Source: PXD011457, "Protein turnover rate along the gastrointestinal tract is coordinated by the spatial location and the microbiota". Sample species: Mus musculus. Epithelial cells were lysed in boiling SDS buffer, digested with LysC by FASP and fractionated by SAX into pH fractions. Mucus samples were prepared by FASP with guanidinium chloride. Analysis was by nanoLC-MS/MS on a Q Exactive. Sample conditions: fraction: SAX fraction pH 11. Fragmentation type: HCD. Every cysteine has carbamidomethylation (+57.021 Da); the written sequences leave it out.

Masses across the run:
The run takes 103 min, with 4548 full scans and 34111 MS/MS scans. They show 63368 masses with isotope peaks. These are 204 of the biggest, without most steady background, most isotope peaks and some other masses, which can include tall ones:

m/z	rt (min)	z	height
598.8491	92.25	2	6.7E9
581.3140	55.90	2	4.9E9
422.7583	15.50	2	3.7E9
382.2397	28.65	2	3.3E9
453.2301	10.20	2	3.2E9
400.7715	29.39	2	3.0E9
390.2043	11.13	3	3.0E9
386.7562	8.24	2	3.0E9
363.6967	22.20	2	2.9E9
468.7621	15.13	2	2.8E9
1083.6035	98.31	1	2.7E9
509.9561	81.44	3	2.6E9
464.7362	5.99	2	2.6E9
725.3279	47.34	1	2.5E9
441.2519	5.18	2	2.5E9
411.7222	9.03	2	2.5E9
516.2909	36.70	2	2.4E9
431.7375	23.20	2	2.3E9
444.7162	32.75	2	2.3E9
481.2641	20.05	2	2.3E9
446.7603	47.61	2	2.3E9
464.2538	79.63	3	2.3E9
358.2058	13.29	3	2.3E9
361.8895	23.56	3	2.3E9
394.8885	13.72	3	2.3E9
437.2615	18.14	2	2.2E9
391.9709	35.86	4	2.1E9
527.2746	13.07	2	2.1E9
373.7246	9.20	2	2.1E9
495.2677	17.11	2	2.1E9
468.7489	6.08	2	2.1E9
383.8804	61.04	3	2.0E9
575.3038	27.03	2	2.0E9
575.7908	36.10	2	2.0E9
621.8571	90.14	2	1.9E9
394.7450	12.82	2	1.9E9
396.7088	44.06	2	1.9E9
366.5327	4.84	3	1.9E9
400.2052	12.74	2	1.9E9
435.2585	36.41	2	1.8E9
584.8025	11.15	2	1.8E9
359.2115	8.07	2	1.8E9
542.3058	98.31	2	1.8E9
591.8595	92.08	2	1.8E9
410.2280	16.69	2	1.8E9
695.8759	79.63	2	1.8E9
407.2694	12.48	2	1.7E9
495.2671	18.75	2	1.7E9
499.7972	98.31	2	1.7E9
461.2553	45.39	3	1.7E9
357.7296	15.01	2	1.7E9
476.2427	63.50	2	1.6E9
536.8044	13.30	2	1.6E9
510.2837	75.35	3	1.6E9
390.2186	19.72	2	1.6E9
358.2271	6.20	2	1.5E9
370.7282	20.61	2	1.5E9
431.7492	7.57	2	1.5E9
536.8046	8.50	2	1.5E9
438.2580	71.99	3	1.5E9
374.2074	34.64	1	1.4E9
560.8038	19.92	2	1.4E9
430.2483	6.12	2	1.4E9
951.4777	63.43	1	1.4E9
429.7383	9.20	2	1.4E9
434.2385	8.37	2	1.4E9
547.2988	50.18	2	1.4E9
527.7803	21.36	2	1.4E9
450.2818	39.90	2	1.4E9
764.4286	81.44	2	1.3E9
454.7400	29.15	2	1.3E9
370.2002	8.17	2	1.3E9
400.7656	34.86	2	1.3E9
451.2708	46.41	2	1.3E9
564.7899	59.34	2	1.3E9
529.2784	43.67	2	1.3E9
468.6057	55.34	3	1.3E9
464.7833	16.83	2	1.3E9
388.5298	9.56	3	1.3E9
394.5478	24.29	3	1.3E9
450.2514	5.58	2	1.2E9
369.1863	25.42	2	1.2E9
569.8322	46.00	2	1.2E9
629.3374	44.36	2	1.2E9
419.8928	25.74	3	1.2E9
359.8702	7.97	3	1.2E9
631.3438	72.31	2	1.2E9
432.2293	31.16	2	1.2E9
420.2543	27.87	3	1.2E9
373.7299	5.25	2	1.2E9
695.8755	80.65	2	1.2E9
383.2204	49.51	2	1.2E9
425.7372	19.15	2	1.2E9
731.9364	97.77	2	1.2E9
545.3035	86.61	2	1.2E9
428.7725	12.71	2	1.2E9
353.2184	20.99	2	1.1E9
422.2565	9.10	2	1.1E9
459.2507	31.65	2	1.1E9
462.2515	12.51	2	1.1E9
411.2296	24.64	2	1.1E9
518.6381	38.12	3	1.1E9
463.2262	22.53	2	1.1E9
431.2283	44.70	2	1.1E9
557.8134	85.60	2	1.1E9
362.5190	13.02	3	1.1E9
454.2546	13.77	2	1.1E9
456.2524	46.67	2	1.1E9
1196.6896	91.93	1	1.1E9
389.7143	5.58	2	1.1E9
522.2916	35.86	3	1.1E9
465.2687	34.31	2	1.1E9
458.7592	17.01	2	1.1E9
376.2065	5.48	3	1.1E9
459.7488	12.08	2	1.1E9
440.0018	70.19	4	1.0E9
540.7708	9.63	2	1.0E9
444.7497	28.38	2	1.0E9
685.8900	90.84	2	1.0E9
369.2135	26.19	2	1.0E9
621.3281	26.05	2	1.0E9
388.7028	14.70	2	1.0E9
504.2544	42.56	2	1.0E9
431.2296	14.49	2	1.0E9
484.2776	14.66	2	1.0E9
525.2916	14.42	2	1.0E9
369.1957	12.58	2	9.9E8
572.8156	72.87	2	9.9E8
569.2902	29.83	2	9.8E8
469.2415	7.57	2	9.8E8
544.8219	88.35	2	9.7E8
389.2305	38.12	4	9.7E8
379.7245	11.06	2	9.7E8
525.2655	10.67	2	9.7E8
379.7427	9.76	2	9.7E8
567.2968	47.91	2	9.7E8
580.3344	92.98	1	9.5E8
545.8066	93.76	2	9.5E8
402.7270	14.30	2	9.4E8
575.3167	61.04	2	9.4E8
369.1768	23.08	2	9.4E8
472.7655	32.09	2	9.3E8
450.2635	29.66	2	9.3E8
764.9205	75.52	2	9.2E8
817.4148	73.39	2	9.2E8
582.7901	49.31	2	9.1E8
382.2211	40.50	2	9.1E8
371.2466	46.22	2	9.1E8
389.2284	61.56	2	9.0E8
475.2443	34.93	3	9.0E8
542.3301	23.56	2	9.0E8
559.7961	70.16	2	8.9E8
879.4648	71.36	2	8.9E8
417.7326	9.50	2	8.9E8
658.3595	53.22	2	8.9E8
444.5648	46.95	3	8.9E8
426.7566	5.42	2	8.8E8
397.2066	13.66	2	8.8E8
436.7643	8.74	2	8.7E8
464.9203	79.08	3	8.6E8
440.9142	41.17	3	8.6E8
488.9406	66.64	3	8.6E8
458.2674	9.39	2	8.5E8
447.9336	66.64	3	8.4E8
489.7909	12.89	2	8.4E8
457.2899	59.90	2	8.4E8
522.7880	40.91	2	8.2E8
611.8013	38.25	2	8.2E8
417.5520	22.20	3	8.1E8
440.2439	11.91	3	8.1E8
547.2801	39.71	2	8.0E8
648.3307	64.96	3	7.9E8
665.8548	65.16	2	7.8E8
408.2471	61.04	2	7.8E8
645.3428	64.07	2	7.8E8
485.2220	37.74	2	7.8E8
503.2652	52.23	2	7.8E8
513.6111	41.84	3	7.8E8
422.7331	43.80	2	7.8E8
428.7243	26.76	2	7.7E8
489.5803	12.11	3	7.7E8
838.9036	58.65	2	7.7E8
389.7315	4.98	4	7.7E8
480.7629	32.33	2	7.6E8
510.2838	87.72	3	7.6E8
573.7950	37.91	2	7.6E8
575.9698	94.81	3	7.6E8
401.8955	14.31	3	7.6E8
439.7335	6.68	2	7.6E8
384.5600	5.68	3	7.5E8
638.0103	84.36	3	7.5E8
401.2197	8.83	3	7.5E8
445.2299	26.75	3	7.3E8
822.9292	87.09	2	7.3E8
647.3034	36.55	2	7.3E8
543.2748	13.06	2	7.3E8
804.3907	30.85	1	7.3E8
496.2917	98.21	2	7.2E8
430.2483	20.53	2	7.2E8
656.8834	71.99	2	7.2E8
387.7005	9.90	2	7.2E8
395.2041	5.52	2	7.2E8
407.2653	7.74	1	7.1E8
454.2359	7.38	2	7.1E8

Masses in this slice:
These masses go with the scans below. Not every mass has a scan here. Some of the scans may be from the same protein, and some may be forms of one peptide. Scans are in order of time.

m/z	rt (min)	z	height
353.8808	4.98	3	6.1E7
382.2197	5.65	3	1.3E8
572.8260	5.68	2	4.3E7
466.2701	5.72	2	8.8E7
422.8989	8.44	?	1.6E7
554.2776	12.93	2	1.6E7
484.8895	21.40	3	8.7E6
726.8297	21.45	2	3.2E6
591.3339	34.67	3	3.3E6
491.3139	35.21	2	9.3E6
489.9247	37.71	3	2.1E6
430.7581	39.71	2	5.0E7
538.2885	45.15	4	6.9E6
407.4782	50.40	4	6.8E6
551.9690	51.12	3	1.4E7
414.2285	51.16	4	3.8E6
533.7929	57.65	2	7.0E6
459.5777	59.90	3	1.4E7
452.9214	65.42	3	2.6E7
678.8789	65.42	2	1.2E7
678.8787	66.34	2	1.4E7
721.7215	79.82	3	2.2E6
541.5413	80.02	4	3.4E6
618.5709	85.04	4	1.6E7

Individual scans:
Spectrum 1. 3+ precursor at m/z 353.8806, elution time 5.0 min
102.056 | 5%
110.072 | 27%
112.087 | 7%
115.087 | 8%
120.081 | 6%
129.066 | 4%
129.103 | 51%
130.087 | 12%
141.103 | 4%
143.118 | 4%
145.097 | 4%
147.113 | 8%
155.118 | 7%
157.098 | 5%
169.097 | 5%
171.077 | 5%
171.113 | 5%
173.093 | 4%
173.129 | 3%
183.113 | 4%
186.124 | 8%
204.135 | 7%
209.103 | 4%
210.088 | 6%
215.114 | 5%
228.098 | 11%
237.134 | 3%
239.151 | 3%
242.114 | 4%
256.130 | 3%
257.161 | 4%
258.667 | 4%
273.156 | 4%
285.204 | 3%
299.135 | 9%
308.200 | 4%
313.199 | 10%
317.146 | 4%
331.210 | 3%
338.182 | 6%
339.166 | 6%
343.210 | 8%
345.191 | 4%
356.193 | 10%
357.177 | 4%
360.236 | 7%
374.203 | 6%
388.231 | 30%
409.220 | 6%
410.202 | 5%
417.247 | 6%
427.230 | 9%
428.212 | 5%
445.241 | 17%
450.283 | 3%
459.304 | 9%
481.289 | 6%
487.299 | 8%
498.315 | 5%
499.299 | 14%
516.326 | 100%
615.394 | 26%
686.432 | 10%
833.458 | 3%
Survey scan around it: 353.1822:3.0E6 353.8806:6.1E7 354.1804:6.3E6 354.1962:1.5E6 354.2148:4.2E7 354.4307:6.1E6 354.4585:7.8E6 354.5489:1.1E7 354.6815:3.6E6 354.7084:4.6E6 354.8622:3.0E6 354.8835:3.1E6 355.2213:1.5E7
Peak assignments: 147.113 -> y1, 204.135 -> y2, 360.236 -> y3, 459.304 -> y4, 516.326 -> y5, 258.667 -> y5²⁺, 615.394 -> y6, 308.200 -> y6²⁺, 686.432 -> y7, 186.124 -> b2, 273.156 -> b3, 374.203 -> b4, 445.241 -> b5, 129.103 -> y1-H2O, 130.087 -> y1-NH3, 343.210 -> y3-NH3, 499.299 -> y5-NH3, 169.097 -> b2-NH3, 256.130 -> b3-NH3, 356.193 -> b4-H2O, 357.177 -> b4-NH3, 427.230 -> b5-H2O, 428.212 -> b5-NH3, 417.247 -> a5, 143.118 -> AV-CO internal, 145.097 -> TA-CO internal, 157.098 -> VG internal, 171.113 -> AV internal, 173.093 -> TA internal, 313.199 -> GVR internal, 317.146 -> GSTA internal, 112.087 -> imm R-NH3
Putative peptide: KGSTAVGVRGK
Estimated confidence: 0.99
Protein: Proteasome subunit alpha type-7 (Psma7, Q9Z2U0)

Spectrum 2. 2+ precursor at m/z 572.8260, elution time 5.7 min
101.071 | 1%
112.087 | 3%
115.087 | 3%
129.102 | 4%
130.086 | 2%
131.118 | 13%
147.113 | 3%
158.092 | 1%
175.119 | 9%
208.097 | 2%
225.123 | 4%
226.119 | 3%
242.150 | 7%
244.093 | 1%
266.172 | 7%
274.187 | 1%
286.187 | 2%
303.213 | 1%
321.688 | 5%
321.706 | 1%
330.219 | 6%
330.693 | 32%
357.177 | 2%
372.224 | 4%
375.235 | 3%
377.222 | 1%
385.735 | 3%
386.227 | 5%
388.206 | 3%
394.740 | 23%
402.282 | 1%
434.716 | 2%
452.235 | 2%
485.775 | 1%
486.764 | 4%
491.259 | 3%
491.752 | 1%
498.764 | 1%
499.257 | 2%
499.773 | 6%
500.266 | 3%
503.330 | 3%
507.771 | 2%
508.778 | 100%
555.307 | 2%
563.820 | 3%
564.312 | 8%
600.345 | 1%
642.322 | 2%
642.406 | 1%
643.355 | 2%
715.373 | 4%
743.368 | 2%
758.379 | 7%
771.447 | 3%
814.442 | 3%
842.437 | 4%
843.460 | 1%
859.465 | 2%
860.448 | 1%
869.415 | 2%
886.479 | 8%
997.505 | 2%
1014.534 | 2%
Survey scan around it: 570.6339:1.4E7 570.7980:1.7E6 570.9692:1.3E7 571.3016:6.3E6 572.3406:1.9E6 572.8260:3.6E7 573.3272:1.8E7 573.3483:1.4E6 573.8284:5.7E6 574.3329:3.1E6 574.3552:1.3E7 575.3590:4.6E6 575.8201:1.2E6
Peak assignments: 147.113 -> y1, 303.213 -> y2, 402.282 -> y3, 503.330 -> y4, 330.219 -> y5²⁺, 394.740 -> y6²⁺, 242.150 -> b2, 357.177 -> b3, 642.322 -> b5, 743.368 -> b6, 842.437 -> b7, 499.773 -> b8²⁺, 129.102 -> y1-H2O, 130.086 -> y1-NH3, 286.187 -> y2-NH3, 642.406 -> y5-NH3, 321.706 -> y5-NH3²⁺, 771.447 -> y6-NH3, 385.735 -> y6-H2O²⁺, 386.227 -> y6-NH3²⁺, 886.479 -> y7-NH3, 1014.534 -> y8-NH3, 507.771 -> y8-NH3²⁺, 225.123 -> b2-NH3, 491.259 -> b8-NH3²⁺, 715.373 -> a6, 814.442 -> a7, 563.820 -> p-H2O²⁺, 564.312 -> p-NH3²⁺, 101.071 -> imm Q, 112.087 -> imm R-NH3
Putative peptide: LQDERTVRK
Estimated confidence: 0.99
Protein: Proteasome subunit alpha type-7 (Psma7, Q9Z2U0) (or a close relative)

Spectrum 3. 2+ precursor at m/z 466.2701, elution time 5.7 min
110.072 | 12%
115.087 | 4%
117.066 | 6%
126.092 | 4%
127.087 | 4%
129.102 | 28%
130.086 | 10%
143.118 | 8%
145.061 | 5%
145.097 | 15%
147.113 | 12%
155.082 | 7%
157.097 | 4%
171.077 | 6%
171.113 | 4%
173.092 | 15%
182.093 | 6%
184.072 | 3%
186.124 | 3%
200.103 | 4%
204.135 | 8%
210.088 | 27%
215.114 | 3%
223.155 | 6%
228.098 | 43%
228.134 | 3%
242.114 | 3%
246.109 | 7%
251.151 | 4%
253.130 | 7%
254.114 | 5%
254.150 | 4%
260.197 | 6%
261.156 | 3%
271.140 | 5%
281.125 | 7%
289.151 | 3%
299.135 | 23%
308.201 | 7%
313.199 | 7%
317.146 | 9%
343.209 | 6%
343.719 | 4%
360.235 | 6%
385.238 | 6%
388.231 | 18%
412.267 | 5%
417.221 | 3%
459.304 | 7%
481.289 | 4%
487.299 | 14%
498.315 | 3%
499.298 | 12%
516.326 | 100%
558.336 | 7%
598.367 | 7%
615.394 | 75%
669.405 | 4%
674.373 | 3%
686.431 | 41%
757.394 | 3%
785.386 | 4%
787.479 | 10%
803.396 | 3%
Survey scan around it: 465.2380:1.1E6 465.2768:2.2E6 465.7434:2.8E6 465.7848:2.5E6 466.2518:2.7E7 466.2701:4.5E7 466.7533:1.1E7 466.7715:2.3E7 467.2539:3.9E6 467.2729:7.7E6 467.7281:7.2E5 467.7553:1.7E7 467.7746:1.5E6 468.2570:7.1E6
Relative to scan 1, the neutral mass is about 128.09 Da lighter. Shared peaks include that scan's y1, y2, y3, y4, y5, y6, y6²⁺ and y7. Moved by the same mass: scan 1's b3 to 145.061 (b2 here), b4 to 246.109 (b3 here), b5 to 317.146 (b4 here).
Peak assignments: 147.113 -> y1, 204.135 -> y2, 360.235 -> y3, 459.304 -> y4, 516.326 -> y5, 615.394 -> y6, 308.201 -> y6²⁺, 686.431 -> y7, 343.719 -> y7²⁺, 787.479 -> y8, 145.061 -> b2, 246.109 -> b3, 317.146 -> b4, 129.102 -> y1-H2O, 130.086 -> y1-NH3, 186.124 -> y2-H2O, 343.209 -> y3-NH3, 499.298 -> y5-NH3, 598.367 -> y6-NH3, 669.405 -> y7-NH3, 385.238 -> y8-H2O²⁺, 228.098 -> b3-H2O, 299.135 -> b4-H2O, 117.066 -> a2, 289.151 -> a4, 143.118 -> AV-CO internal, 145.097 -> TA-CO internal, 155.082 -> TA-H2O internal, 157.097 -> VG internal, 171.113 -> AV internal, 173.092 -> TA internal, 228.134 -> AVG internal, 313.199 -> GVR internal, 412.267 -> VGVR internal
Putative peptide: GSTAVGVRGK
Estimated confidence: 0.99
Protein: Proteasome subunit alpha type-7 (Psma7, Q9Z2U0)

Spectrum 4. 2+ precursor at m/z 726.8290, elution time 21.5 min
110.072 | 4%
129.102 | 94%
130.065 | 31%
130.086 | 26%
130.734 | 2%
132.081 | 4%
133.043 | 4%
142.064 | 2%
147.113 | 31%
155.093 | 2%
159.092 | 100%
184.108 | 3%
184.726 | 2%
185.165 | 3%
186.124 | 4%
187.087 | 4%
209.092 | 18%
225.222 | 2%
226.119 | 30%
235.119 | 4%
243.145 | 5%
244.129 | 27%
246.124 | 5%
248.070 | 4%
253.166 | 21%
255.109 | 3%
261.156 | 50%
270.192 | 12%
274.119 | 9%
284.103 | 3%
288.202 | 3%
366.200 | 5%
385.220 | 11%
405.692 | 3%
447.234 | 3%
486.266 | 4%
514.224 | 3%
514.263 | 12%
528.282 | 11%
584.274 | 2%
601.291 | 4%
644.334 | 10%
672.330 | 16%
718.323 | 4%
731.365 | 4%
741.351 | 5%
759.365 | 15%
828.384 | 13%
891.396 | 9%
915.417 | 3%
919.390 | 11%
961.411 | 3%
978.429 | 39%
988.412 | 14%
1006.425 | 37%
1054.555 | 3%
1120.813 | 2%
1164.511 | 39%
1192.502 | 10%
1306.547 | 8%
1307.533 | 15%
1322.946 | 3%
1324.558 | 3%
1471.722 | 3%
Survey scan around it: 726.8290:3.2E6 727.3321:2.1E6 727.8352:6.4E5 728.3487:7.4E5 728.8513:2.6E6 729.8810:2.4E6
Peak assignments: 147.113 -> y1, 261.156 -> y2, 447.234 -> y3, 270.192 -> b2, 385.220 -> b3, 514.263 -> b4, 601.291 -> b5, 672.330 -> b6, 759.365 -> b7, 919.390 -> b8, 1006.425 -> b9, 1192.502 -> b10, 1306.547 -> b11, 129.102 -> y1-H2O, 130.086 -> y1-NH3, 243.145 -> y2-H2O, 244.129 -> y2-NH3, 253.166 -> b2-NH3, 741.351 -> b7-H2O, 988.412 -> b9-H2O, 486.266 -> a4, 644.334 -> a6, 731.365 -> a7, 891.396 -> a8, 978.429 -> a9, 1164.511 -> a10, 718.323 -> p-NH3²⁺, 246.124 -> SW-CO internal, 248.070 -> SC internal, 274.119 -> SW internal, 133.043 -> imm C(cam), 159.092 -> imm W
Putative peptide: IRDESASCSWNK
Estimated confidence: 0.99
Protein: Xylulose kinase (Xylb, Q3TNA1)

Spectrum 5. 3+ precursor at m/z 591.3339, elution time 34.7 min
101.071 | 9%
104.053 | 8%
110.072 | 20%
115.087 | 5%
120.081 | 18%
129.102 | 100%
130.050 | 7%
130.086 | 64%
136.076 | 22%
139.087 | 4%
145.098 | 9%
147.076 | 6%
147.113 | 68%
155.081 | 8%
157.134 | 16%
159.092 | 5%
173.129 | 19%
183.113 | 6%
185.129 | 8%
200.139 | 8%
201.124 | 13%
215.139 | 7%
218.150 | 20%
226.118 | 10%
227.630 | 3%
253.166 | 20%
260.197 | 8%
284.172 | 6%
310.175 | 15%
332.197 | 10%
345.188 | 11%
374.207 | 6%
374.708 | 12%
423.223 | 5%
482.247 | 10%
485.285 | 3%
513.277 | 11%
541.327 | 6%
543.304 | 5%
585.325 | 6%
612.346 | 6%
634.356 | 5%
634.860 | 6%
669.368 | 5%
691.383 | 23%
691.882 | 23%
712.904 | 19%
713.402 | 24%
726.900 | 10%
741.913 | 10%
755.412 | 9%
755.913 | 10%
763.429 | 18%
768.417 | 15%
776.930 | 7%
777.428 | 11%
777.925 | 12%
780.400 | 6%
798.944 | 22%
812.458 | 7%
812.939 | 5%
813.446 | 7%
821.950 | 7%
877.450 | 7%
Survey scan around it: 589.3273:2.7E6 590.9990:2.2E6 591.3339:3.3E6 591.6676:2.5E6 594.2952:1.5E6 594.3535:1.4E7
Peak assignments: no assignments
Putative peptide: unassigned

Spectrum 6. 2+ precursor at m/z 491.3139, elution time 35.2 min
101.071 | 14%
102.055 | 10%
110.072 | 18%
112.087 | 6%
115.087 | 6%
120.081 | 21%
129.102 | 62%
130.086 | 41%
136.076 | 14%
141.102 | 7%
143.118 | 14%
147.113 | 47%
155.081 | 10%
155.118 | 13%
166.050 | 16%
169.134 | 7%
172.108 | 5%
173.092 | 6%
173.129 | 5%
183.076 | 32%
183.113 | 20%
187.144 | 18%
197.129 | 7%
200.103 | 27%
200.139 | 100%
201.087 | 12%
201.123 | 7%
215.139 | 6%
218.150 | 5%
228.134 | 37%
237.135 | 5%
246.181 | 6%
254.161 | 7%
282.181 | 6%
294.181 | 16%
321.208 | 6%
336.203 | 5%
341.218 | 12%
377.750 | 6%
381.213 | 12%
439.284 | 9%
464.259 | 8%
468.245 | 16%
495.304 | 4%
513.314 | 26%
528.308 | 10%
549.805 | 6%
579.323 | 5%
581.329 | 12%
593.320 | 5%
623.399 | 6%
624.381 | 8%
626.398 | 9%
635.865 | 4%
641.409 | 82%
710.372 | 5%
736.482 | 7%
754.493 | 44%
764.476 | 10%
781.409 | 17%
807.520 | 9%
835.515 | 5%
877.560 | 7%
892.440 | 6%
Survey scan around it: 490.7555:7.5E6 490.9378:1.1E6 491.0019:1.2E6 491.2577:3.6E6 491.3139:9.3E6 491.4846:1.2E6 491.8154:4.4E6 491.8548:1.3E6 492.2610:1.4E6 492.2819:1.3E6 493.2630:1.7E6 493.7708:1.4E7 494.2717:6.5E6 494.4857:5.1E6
Peak assignments: 147.113 -> y1, 218.150 -> y2, 641.409 -> y6, 321.208 -> y6²⁺, 754.493 -> y7, 377.750 -> y7²⁺, 228.134 -> b2, 341.218 -> b3, 764.476 -> b7, 835.515 -> b8, 129.102 -> y1-H2O, 130.086 -> y1-NH3, 201.123 -> y2-NH3, 624.381 -> y6-NH3, 200.139 -> a2, 736.482 -> a7, 807.520 -> a8, 254.161 -> PR internal, 495.304 -> PRVAA internal, 112.087 -> imm R-NH3
Putative peptide: NLLPRVAAK
Estimated confidence: 0.99
Protein: Electron transfer flavoprotein subunit alpha, mitochondrial (Etfa, Q99LC5)

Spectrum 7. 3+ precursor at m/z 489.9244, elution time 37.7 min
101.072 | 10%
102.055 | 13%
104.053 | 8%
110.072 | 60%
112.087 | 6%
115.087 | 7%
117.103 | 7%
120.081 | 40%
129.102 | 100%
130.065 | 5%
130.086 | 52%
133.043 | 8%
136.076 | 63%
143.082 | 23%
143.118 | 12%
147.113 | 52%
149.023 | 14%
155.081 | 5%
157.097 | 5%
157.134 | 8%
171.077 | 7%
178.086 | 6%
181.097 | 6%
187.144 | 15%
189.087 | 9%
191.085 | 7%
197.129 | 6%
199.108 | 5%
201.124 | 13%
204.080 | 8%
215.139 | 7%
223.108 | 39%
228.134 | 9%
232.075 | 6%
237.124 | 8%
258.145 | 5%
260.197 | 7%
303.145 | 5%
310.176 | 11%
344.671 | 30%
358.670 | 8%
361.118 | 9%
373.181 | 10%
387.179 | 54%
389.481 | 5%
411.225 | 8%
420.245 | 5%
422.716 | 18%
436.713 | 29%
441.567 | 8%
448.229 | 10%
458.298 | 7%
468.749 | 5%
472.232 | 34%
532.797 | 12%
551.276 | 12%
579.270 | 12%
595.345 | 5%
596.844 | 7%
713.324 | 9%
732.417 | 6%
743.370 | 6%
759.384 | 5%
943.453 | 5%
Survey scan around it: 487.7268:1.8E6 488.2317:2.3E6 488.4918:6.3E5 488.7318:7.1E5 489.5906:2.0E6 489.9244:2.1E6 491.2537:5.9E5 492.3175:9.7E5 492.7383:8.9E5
Peak assignments: 147.113 -> y1, 310.176 -> y2, 411.225 -> y3, 595.345 -> y5, 448.229 -> b3, 579.270 -> b4, 358.670 -> b5²⁺, 387.179 -> b6²⁺, 436.713 -> b7²⁺, 943.453 -> b8, 472.232 -> b8²⁺, 129.102 -> y1-H2O, 130.086 -> y1-NH3, 303.145 -> b2-NH3, 551.276 -> a4, 157.097 -> GV internal, 187.144 -> IT-CO internal, 197.129 -> IT-H2O internal, 215.139 -> IT internal, 228.134 -> GVA internal, 101.072 -> imm Q, 104.053 -> imm M, 110.072 -> imm H, 112.087 -> imm R-NH3, 136.076 -> imm Y
Putative peptide: YRQMHGVAITYK picked at isotope +1
Estimated confidence: 0.99
Protein: Interferon-induced, double-stranded RNA-activated protein kinase (Eif2ak2, Q03963)

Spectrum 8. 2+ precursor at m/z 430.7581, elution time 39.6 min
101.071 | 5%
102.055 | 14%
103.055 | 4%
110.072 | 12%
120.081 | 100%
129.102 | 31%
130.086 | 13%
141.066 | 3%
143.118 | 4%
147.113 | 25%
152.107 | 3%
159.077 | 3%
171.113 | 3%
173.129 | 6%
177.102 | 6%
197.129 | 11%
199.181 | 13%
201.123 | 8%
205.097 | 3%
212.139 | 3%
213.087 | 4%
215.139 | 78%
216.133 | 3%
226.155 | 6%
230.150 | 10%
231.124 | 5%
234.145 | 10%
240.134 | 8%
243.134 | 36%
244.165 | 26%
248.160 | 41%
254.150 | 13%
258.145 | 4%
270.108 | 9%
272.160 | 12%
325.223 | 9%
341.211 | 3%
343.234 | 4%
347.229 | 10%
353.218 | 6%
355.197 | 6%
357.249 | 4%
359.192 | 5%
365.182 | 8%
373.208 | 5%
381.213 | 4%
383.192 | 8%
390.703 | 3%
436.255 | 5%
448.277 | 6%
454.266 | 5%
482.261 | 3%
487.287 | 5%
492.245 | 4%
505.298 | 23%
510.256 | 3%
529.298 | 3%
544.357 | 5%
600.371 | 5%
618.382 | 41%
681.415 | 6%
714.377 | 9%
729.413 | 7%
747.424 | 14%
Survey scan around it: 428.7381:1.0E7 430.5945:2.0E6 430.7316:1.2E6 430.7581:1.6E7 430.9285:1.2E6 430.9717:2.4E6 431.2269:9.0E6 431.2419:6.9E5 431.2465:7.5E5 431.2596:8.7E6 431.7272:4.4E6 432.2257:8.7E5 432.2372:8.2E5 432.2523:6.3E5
Peak assignments: 147.113 -> y1, 248.160 -> y2, 347.229 -> y3, 448.277 -> y4, 505.298 -> y5, 618.382 -> y6, 747.424 -> y7, 243.134 -> b2, 129.102 -> y1-H2O, 130.086 -> y1-NH3, 230.150 -> y2-H2O, 487.287 -> y5-H2O, 600.371 -> y6-H2O, 729.413 -> y7-H2O, 215.139 -> a2, 141.066 -> GT-H2O internal, 143.118 -> LG-CO internal, 159.077 -> GT internal, 171.113 -> LG internal, 173.129 -> TV-CO internal, 201.123 -> TV internal, 240.134 -> GTV-H2O internal, 254.150 -> LGT-H2O internal, 258.145 -> GTV internal, 272.160 -> LGT internal, 359.192 -> GTVT internal, 102.055 -> imm E
Putative peptide: LELGTVTK
Estimated confidence: 0.99
Protein: Arpin (Arpin, Q9D0A3)

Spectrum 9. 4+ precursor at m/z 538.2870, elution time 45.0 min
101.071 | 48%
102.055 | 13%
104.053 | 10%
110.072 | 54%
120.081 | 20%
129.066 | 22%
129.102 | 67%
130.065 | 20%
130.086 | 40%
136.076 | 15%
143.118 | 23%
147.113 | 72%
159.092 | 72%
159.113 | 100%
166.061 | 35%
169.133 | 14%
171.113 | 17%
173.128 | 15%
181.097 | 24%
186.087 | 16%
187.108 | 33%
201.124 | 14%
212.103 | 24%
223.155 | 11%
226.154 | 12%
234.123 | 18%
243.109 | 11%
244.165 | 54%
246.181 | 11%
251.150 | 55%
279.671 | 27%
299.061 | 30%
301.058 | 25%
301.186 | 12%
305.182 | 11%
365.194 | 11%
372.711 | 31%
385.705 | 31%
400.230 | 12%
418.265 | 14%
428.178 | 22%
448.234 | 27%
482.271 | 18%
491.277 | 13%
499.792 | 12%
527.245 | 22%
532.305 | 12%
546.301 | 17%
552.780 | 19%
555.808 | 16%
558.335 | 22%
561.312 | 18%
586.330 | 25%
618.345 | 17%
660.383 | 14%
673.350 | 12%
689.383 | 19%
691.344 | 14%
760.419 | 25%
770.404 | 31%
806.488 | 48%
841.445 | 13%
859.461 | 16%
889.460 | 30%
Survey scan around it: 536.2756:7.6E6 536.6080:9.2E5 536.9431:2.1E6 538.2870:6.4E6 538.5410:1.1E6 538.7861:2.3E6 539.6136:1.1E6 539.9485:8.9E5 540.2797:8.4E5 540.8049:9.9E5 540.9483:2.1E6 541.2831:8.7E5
Peak assignments: 147.113 -> y1, 244.165 -> y2, 673.350 -> y6, 770.404 -> y7, 385.705 -> y7²⁺, 841.445 -> y8, 251.150 -> b2, 491.277 -> b9²⁺, 129.102 -> y1-H2O, 130.086 -> y1-NH3, 226.154 -> y2-H2O, 482.271 -> b9-H2O²⁺, 223.155 -> a2, 428.178 -> PNSE internal, 527.245 -> PNSEV internal, 102.055 -> imm E, 110.072 -> imm H
Putative peptide: IHSTRSLVSQ(deam)PTAPNSEVPK picked at isotope +1
Estimated confidence: 0.85
Protein: FERM, ARHGEF and pleckstrin domain-containing protein 1 (Farp1, F8VPU2)

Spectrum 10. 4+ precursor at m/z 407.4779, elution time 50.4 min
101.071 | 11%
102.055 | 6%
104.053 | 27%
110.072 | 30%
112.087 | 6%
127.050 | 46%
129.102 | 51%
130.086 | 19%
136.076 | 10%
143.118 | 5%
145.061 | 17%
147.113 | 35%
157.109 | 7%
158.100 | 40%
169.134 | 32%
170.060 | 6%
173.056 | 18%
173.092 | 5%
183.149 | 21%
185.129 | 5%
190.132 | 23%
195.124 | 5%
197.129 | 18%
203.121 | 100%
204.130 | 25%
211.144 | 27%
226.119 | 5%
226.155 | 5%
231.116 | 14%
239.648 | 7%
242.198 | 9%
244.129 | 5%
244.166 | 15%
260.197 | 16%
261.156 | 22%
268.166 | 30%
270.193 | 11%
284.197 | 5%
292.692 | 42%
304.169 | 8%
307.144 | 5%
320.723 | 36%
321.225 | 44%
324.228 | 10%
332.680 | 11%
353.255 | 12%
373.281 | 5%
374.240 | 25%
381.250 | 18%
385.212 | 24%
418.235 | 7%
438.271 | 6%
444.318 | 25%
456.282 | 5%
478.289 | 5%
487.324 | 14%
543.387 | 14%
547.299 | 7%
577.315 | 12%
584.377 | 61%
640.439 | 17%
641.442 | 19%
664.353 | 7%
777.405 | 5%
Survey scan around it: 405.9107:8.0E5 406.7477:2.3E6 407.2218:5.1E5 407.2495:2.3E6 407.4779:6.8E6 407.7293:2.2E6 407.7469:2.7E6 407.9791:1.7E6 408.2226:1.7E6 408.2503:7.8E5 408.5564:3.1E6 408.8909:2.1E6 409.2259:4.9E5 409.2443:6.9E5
Peak assignments: 147.113 -> y1, 244.166 -> y2, 270.193 -> b2, 204.130 -> b3²⁺, 478.289 -> b4, 239.648 -> b4²⁺, 304.169 -> b5²⁺, 664.353 -> b6, 332.680 -> b6²⁺, 577.315 -> b10²⁺, 385.212 -> b10³⁺, 418.235 -> b11³⁺, 129.102 -> y1-H2O, 130.086 -> y1-NH3, 226.155 -> y2-H2O, 195.124 -> b3-H2O²⁺, 242.198 -> a2, 102.055 -> imm E, 104.053 -> imm M, 110.072 -> imm H, 112.087 -> imm R-NH3, 136.076 -> imm Y
Putative peptide: RIHAEGLGYRVMPK
Estimated confidence: 0.99
Protein: Xylulose kinase (Xylb, Q3TNA1)
Likely also present: GDPVAILK [z=2] - 173.056 -> b2, 260.197 -> y2, 373.281 -> y3, 444.318 -> y4, 543.387 -> y5, 640.439 -> y6

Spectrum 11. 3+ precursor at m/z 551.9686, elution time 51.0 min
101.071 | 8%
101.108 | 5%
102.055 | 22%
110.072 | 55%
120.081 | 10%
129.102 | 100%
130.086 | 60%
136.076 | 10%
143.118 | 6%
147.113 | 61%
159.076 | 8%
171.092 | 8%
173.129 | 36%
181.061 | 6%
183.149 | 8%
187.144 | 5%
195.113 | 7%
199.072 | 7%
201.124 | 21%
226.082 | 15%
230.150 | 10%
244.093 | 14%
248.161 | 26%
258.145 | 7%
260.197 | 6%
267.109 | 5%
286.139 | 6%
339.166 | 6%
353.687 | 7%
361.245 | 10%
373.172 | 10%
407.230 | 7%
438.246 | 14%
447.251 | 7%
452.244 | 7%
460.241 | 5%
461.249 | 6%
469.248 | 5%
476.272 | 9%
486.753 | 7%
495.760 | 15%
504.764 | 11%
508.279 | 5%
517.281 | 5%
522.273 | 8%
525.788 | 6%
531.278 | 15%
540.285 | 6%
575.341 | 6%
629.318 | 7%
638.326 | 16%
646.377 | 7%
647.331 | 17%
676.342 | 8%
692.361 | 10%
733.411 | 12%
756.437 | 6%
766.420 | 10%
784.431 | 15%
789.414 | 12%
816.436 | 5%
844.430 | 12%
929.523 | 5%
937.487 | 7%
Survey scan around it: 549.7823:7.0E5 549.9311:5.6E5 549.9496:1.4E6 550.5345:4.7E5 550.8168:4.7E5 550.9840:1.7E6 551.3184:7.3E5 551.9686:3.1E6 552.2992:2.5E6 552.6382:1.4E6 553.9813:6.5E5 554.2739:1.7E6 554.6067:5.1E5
Peak assignments: 147.113 -> y1, 248.161 -> y2, 361.245 -> y3, 476.272 -> y4, 575.341 -> y5, 646.377 -> y6, 733.411 -> y7, 244.093 -> b2, 784.431 -> b7, 461.249 -> b8²⁺, 504.764 -> b9²⁺, 540.285 -> b10²⁺, 647.331 -> b12²⁺, 129.102 -> y1-H2O, 130.086 -> y1-NH3, 230.150 -> y2-H2O, 226.082 -> b2-H2O, 339.166 -> b3-H2O, 766.420 -> b7-H2O, 495.760 -> b9-H2O²⁺, 531.278 -> b10-H2O²⁺, 638.326 -> b12-H2O²⁺, 102.055 -> a1, 756.437 -> a7, 159.076 -> AS internal, 258.145 -> SAV internal, 286.139 -> AVD internal, 373.172 -> SAVD internal, 101.108 -> imm K, 110.072 -> imm H
Putative peptide: ENILRASHSAVDITK
Estimated confidence: 0.99
Protein: Gephyrin (Gphn, Q8BUV3)

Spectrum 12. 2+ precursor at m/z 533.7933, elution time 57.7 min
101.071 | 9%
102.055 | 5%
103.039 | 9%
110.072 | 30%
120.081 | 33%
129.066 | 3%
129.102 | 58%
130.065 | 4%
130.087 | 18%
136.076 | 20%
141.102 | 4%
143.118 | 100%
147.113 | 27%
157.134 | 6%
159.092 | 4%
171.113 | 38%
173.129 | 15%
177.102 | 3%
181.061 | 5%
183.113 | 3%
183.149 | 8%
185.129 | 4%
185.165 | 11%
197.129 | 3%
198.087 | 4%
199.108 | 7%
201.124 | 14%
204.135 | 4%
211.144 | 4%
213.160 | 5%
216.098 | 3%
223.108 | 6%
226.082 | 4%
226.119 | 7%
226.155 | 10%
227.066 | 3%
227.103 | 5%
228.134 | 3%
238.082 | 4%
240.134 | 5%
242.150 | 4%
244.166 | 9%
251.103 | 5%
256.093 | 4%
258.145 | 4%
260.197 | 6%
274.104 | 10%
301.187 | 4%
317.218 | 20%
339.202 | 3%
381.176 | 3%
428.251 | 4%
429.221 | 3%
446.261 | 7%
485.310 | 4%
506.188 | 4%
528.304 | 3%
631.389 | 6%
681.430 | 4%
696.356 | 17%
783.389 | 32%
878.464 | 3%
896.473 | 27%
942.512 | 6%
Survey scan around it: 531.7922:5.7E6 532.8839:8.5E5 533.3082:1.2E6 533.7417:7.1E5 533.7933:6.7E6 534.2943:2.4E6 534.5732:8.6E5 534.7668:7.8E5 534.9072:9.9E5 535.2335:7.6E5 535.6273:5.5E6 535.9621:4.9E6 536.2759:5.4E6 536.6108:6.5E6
Peak assignments: 147.113 -> y1, 260.197 -> y2, 317.218 -> y3, 446.261 -> y4, 696.356 -> y6, 783.389 -> y7, 896.473 -> y8, 171.113 -> b2, 129.102 -> y1-H2O, 130.087 -> y1-NH3, 428.251 -> y4-H2O, 258.145 -> y5-H2O²⁺, 878.464 -> y8-H2O, 143.118 -> a2, 173.129 -> LS-CO internal, 183.113 -> LS-H2O internal, 185.165 -> VL-CO internal, 201.124 -> LS internal, 213.160 -> VL internal, 223.108 -> SY-CO internal, 251.103 -> SY internal, 256.093 -> SEG-H2O internal, 274.104 -> SEG internal, 102.055 -> imm E, 136.076 -> imm Y
Putative peptide: AVLSYSEGLK
Estimated confidence: 0.99
Protein: Tetratricopeptide repeat protein 4 (Ttc4, Q8R3H9)

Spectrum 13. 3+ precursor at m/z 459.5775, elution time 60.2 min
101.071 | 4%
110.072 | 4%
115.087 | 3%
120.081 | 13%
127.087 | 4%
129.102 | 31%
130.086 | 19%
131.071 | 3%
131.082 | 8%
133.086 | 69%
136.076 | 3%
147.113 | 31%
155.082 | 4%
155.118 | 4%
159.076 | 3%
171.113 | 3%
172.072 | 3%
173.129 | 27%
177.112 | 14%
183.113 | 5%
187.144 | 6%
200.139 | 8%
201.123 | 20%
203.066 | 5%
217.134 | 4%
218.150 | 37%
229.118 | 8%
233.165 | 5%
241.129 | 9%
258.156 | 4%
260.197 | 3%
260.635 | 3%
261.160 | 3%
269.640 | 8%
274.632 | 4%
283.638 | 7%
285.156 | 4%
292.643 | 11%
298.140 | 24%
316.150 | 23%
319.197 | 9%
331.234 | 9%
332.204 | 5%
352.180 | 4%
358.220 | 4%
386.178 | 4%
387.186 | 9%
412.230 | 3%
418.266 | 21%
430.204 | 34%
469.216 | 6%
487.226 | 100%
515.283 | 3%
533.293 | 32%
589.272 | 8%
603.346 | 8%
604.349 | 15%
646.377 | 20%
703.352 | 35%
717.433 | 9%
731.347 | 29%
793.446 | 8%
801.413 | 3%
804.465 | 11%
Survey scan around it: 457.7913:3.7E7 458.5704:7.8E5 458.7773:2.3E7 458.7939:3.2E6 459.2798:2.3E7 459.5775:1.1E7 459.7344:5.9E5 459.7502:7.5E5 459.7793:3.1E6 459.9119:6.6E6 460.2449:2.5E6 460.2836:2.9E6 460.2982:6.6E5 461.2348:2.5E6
Peak assignments: 147.113 -> y1, 218.150 -> y2, 331.234 -> y3, 418.266 -> y4, 533.293 -> y5, 646.377 -> y6, 793.446 -> y7, 258.156 -> b2, 430.204 -> b4, 487.226 -> b5, 292.643 -> b6²⁺, 731.347 -> b7, 129.102 -> y1-H2O, 130.086 -> y1-NH3, 200.139 -> y2-H2O, 201.123 -> y2-NH3, 515.283 -> y5-H2O, 241.129 -> b2-NH3, 469.216 -> b5-H2O, 283.638 -> b6-H2O²⁺, 703.352 -> a7, 127.087 -> GP-CO internal, 155.082 -> GP internal, 203.066 -> DS internal, 229.118 -> ID internal, 233.165 -> FI-CO internal, 261.160 -> FI internal, 298.140 -> IDS-H2O internal, 316.150 -> IDS internal, 386.178 -> RGDG internal, 387.186 -> DSLA internal, 120.081 -> imm F
Putative peptide: TRGDGPFIDSLAK
Estimated confidence: 0.99
Protein: Arpin (Arpin, Q9D0A3)

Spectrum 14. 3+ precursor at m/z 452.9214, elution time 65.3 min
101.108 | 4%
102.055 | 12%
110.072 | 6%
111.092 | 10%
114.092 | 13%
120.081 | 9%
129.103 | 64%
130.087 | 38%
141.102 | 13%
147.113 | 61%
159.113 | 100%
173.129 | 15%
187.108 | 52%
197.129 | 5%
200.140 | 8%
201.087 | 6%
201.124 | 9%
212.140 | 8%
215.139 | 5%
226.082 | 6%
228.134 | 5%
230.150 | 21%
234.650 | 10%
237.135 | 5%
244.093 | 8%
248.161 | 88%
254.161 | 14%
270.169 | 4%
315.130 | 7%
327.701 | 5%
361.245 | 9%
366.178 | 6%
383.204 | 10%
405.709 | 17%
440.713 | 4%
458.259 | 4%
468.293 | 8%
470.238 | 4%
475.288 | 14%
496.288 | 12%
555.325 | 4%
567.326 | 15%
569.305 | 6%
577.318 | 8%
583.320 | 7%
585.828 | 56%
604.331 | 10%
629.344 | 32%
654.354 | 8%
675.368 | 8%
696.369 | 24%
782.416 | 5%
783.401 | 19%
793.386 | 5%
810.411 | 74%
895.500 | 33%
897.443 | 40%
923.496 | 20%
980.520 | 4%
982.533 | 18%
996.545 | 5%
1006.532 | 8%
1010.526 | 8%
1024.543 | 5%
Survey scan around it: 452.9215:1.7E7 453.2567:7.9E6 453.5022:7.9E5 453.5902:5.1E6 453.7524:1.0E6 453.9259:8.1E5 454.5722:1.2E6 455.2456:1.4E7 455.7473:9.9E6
Peak assignments: 147.113 -> y1, 248.161 -> y2, 361.245 -> y3, 475.288 -> y4, 604.331 -> y5, 675.368 -> y6, 585.828 -> y10²⁺, 629.344 -> y11²⁺, 187.108 -> b2, 569.305 -> b5, 129.103 -> y1-H2O, 130.087 -> y1-NH3, 230.150 -> y2-H2O, 458.259 -> y4-NH3, 577.318 -> y10-NH3²⁺, 159.113 -> a2, 197.129 -> IT-H2O internal, 200.140 -> NI-CO internal, 201.087 -> AE internal, 215.139 -> IT internal, 226.082 -> EN-H2O internal, 228.134 -> NI internal, 244.093 -> EN internal, 254.161 -> PR internal, 315.130 -> AEN internal, 383.204 -> PRE internal, 470.238 -> SPRE internal, 496.288 -> PREI internal, 567.326 -> PREIA internal, 696.369 -> PREIAE internal, 101.108 -> imm K, 102.055 -> imm E
Putative peptide: VSPREIAENITK
Estimated confidence: 0.99
Protein: Arginine--tRNA ligase, cytoplasmic (Rars1, Q9D0I9)

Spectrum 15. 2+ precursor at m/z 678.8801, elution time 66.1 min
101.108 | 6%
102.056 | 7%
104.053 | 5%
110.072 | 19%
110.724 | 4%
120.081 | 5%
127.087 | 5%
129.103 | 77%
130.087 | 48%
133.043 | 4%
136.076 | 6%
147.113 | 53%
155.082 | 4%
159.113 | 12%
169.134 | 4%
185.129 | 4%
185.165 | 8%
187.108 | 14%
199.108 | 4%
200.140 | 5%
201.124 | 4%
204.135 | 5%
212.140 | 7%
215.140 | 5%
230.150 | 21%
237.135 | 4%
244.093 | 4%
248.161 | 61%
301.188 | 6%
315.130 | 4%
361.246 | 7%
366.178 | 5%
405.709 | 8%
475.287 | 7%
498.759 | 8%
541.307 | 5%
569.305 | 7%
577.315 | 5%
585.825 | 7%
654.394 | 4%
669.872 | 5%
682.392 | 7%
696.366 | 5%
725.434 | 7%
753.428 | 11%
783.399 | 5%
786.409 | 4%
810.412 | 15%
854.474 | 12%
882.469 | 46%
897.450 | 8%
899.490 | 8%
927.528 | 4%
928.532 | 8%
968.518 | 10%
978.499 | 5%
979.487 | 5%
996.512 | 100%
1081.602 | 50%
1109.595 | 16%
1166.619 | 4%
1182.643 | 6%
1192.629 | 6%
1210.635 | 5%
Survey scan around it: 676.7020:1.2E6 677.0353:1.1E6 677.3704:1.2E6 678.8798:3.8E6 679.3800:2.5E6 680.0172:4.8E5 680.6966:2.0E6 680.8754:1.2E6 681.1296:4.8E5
Same neutral mass as scan 14, in a different charge state. Shared peaks include scan 14's b2, b5, y1, y2, y3, y4 and y10²⁺.
Peak assignments: 147.113 -> y1, 248.161 -> y2, 361.246 -> y3, 475.287 -> y4, 585.825 -> y10²⁺, 187.108 -> b2, 569.305 -> b5, 682.392 -> b6, 753.428 -> b7, 882.469 -> b8, 996.512 -> b9, 498.759 -> b9²⁺, 1109.595 -> b10, 1210.635 -> b11, 129.103 -> y1-H2O, 130.087 -> y1-NH3, 230.150 -> y2-H2O, 899.490 -> y8-H2O, 577.315 -> y10-NH3²⁺, 978.499 -> b9-H2O, 979.487 -> b9-NH3, 1192.629 -> b11-H2O, 159.113 -> a2, 541.307 -> a5, 654.394 -> a6, 725.434 -> a7, 854.474 -> a8, 968.518 -> a9, 1081.602 -> a10, 1182.643 -> a11, 669.872 -> p-H2O²⁺, 185.129 -> IA internal, 215.140 -> IT internal, 244.093 -> EN internal, 315.130 -> AEN internal, 696.366 -> PREIAE internal, 101.108 -> imm K, 102.056 -> imm E
Putative peptide: VSPREIAENITK
Estimated confidence: 0.99
Protein: Arginine--tRNA ligase, cytoplasmic (Rars1, Q9D0I9)

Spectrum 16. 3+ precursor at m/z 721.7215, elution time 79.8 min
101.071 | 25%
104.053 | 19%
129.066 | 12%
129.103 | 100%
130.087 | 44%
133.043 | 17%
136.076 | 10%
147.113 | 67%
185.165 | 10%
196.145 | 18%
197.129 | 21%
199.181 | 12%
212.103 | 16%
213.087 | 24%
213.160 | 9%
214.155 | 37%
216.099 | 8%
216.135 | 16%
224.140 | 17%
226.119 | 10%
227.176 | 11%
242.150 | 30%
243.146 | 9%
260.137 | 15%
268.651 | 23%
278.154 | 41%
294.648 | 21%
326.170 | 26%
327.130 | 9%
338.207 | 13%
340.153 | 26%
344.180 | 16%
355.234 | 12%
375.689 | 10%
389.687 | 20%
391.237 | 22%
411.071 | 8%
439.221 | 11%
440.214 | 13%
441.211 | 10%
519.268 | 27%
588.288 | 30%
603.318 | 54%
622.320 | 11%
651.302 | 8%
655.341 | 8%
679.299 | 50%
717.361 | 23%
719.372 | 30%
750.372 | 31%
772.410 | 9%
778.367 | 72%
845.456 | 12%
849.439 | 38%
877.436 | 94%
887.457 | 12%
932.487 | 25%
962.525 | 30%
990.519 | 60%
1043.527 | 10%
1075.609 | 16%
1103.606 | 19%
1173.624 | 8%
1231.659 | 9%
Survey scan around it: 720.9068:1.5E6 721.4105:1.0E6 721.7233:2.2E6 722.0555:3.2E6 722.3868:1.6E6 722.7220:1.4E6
Peak assignments: 147.113 -> y1, 278.154 -> y2, 391.237 -> y3, 603.318 -> y5, 717.361 -> y6, 845.456 -> y7, 932.487 -> y8, 1173.624 -> y10, 519.268 -> b4, 260.137 -> b4²⁺, 679.299 -> b5, 340.153 -> b5²⁺, 778.367 -> b6, 389.687 -> b6²⁺, 877.436 -> b7, 439.221 -> b7²⁺, 990.519 -> b8, 1103.606 -> b9, 1231.659 -> b10, 129.103 -> y1-H2O, 130.087 -> y1-NH3, 1043.527 -> y9-NH3, 772.410 -> b13-NH3²⁺, 651.302 -> a5, 750.372 -> a6, 849.439 -> a7, 962.525 -> a8, 1075.609 -> a9, 185.165 -> VL-CO internal, 199.181 -> LL-CO internal, 212.103 -> NP internal, 213.087 -> PD internal, 213.160 -> VL internal, 214.155 -> LQ-CO internal, 216.099 -> QS internal, 216.135 -> SK internal, 227.176 -> LL internal, 242.150 -> LQ internal, 243.146 -> KN internal, 326.170 -> PDI internal, 327.130 -> NPD internal, 355.234 -> LLQ internal, 440.214 -> NPDI internal, 101.071 -> imm Q, 104.053 -> imm M, 133.043 -> imm C(cam), 136.076 -> imm Y
Putative peptide: RAYQCVVLLQSKNPDIMK
Estimated confidence: 0.99
Protein: Arginine--tRNA ligase, cytoplasmic (Rars1, Q9D0I9)

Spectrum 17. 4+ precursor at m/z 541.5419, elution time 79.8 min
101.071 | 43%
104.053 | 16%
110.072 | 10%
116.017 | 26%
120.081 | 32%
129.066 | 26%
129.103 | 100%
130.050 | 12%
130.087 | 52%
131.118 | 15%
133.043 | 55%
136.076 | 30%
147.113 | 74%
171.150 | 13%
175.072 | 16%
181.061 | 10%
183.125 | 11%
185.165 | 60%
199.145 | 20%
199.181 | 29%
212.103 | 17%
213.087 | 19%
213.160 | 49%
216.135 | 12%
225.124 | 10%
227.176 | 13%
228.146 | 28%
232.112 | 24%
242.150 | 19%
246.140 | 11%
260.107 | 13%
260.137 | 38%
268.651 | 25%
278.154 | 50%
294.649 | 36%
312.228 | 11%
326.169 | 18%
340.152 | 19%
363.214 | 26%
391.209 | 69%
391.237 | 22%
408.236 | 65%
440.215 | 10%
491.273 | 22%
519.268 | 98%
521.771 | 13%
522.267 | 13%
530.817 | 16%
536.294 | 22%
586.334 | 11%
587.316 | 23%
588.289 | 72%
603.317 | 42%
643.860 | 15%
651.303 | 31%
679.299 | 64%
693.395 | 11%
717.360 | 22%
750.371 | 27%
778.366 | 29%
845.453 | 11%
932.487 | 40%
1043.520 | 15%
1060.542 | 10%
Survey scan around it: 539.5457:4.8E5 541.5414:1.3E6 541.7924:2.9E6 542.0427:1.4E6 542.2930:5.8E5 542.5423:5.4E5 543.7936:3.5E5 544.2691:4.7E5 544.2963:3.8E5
Same neutral mass as scan 16, in a different charge state and at about the same time. Recurring here: that scan's b6, y1, y2, y3, y5, y6, y7 and y8.
Peak assignments: 147.113 -> y1, 278.154 -> y2, 391.237 -> y3, 603.317 -> y5, 717.360 -> y6, 845.453 -> y7, 932.487 -> y8, 1060.542 -> y9, 587.316 -> y10²⁺, 643.860 -> y11²⁺, 693.395 -> y12²⁺, 228.146 -> b2, 391.209 -> b3, 519.268 -> b4, 260.137 -> b4²⁺, 679.299 -> b5, 340.152 -> b5²⁺, 778.366 -> b6, 129.103 -> y1-H2O, 130.087 -> y1-NH3, 1043.520 -> y9-NH3, 521.771 -> y9-H2O²⁺, 522.267 -> y9-NH3²⁺, 363.214 -> a3, 491.273 -> a4, 651.303 -> a5, 750.371 -> a6, 171.150 -> VV-CO internal, 185.165 -> VL-CO internal, 199.145 -> VV internal, 199.181 -> LL-CO internal, 212.103 -> NP internal, 213.087 -> PD internal, 213.160 -> VL internal, 216.135 -> SK internal, 227.176 -> LL internal, 232.112 -> CV-CO internal, 242.150 -> LQ internal, 260.107 -> CV internal, 312.228 -> VVL internal, 326.169 -> PDI internal, 440.215 -> NPDI internal, 101.071 -> imm Q, 104.053 -> imm M, 133.043 -> imm C(cam), 136.076 -> imm Y
Putative peptide: RAYQCVVLLQSKNPDIMK
Estimated confidence: 0.99
Protein: Arginine--tRNA ligase, cytoplasmic (Rars1, Q9D0I9)

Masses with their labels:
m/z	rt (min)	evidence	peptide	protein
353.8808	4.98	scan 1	KGSTAVGVRGK	Psma7
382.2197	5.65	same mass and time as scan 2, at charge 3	LQDERTVRK	Psma7 (or a close relative)
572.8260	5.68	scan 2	LQDERTVRK	Psma7 (or a close relative)
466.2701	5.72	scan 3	GSTAVGVRGK	Psma7
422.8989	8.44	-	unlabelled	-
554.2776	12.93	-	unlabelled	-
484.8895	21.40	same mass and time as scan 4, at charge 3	IRDESASCSWNK	Xylb
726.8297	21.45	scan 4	IRDESASCSWNK	Xylb
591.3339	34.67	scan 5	unlabelled	-
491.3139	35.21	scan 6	NLLPRVAAK	Etfa
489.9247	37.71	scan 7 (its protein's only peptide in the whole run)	YRQMHGVAITYK picked at isotope +1	Eif2ak2 (rests on one peptide)
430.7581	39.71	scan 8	LELGTVTK	Arpin
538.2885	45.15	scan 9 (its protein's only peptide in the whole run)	IHSTRSLVSQ(deam)PTAPNSEVPK picked at isotope +1	Farp1 (rests on one peptide)
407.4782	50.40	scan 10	RIHAEGLGYRVMPK	Xylb
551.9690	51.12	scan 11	ENILRASHSAVDITK	Gphn
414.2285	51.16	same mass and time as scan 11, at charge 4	ENILRASHSAVDITK	Gphn
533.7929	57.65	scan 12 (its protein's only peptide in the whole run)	AVLSYSEGLK	Ttc4 (rests on one peptide)
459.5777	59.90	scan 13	TRGDGPFIDSLAK	Arpin
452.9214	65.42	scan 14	VSPREIAENITK	Rars1
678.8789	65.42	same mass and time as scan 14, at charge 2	VSPREIAENITK	Rars1
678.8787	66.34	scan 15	VSPREIAENITK	Rars1
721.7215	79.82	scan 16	RAYQCVVLLQSKNPDIMK	Rars1
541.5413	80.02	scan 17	RAYQCVVLLQSKNPDIMK	Rars1
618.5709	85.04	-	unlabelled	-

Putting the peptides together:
- Scans 1, 2 and 3: 3 peptides of Proteasome subunit alpha type-7 (Psma7, Q9Z2U0). These scans cover residues 28-38 and 53-61 of its 248 residues. 1 of the peptides could also come from a close relative.
- Scans 4 and 10: 2 peptides of Xylulose kinase (Xylb, Q3TNA1). These scans cover residues 361-372 and 435-448 of its 551 residues.
- Scans 8 and 13: 2 peptides of Arpin (Arpin, Q9D0A3). These scans cover residues 162-182 of its 226 residues.
- Scans 14, 15, 16 and 17: 2 peptides of Arginine--tRNA ligase, cytoplasmic (Rars1, Q9D0I9). These scans cover residues 132-143 and 289-306 of its 660 residues.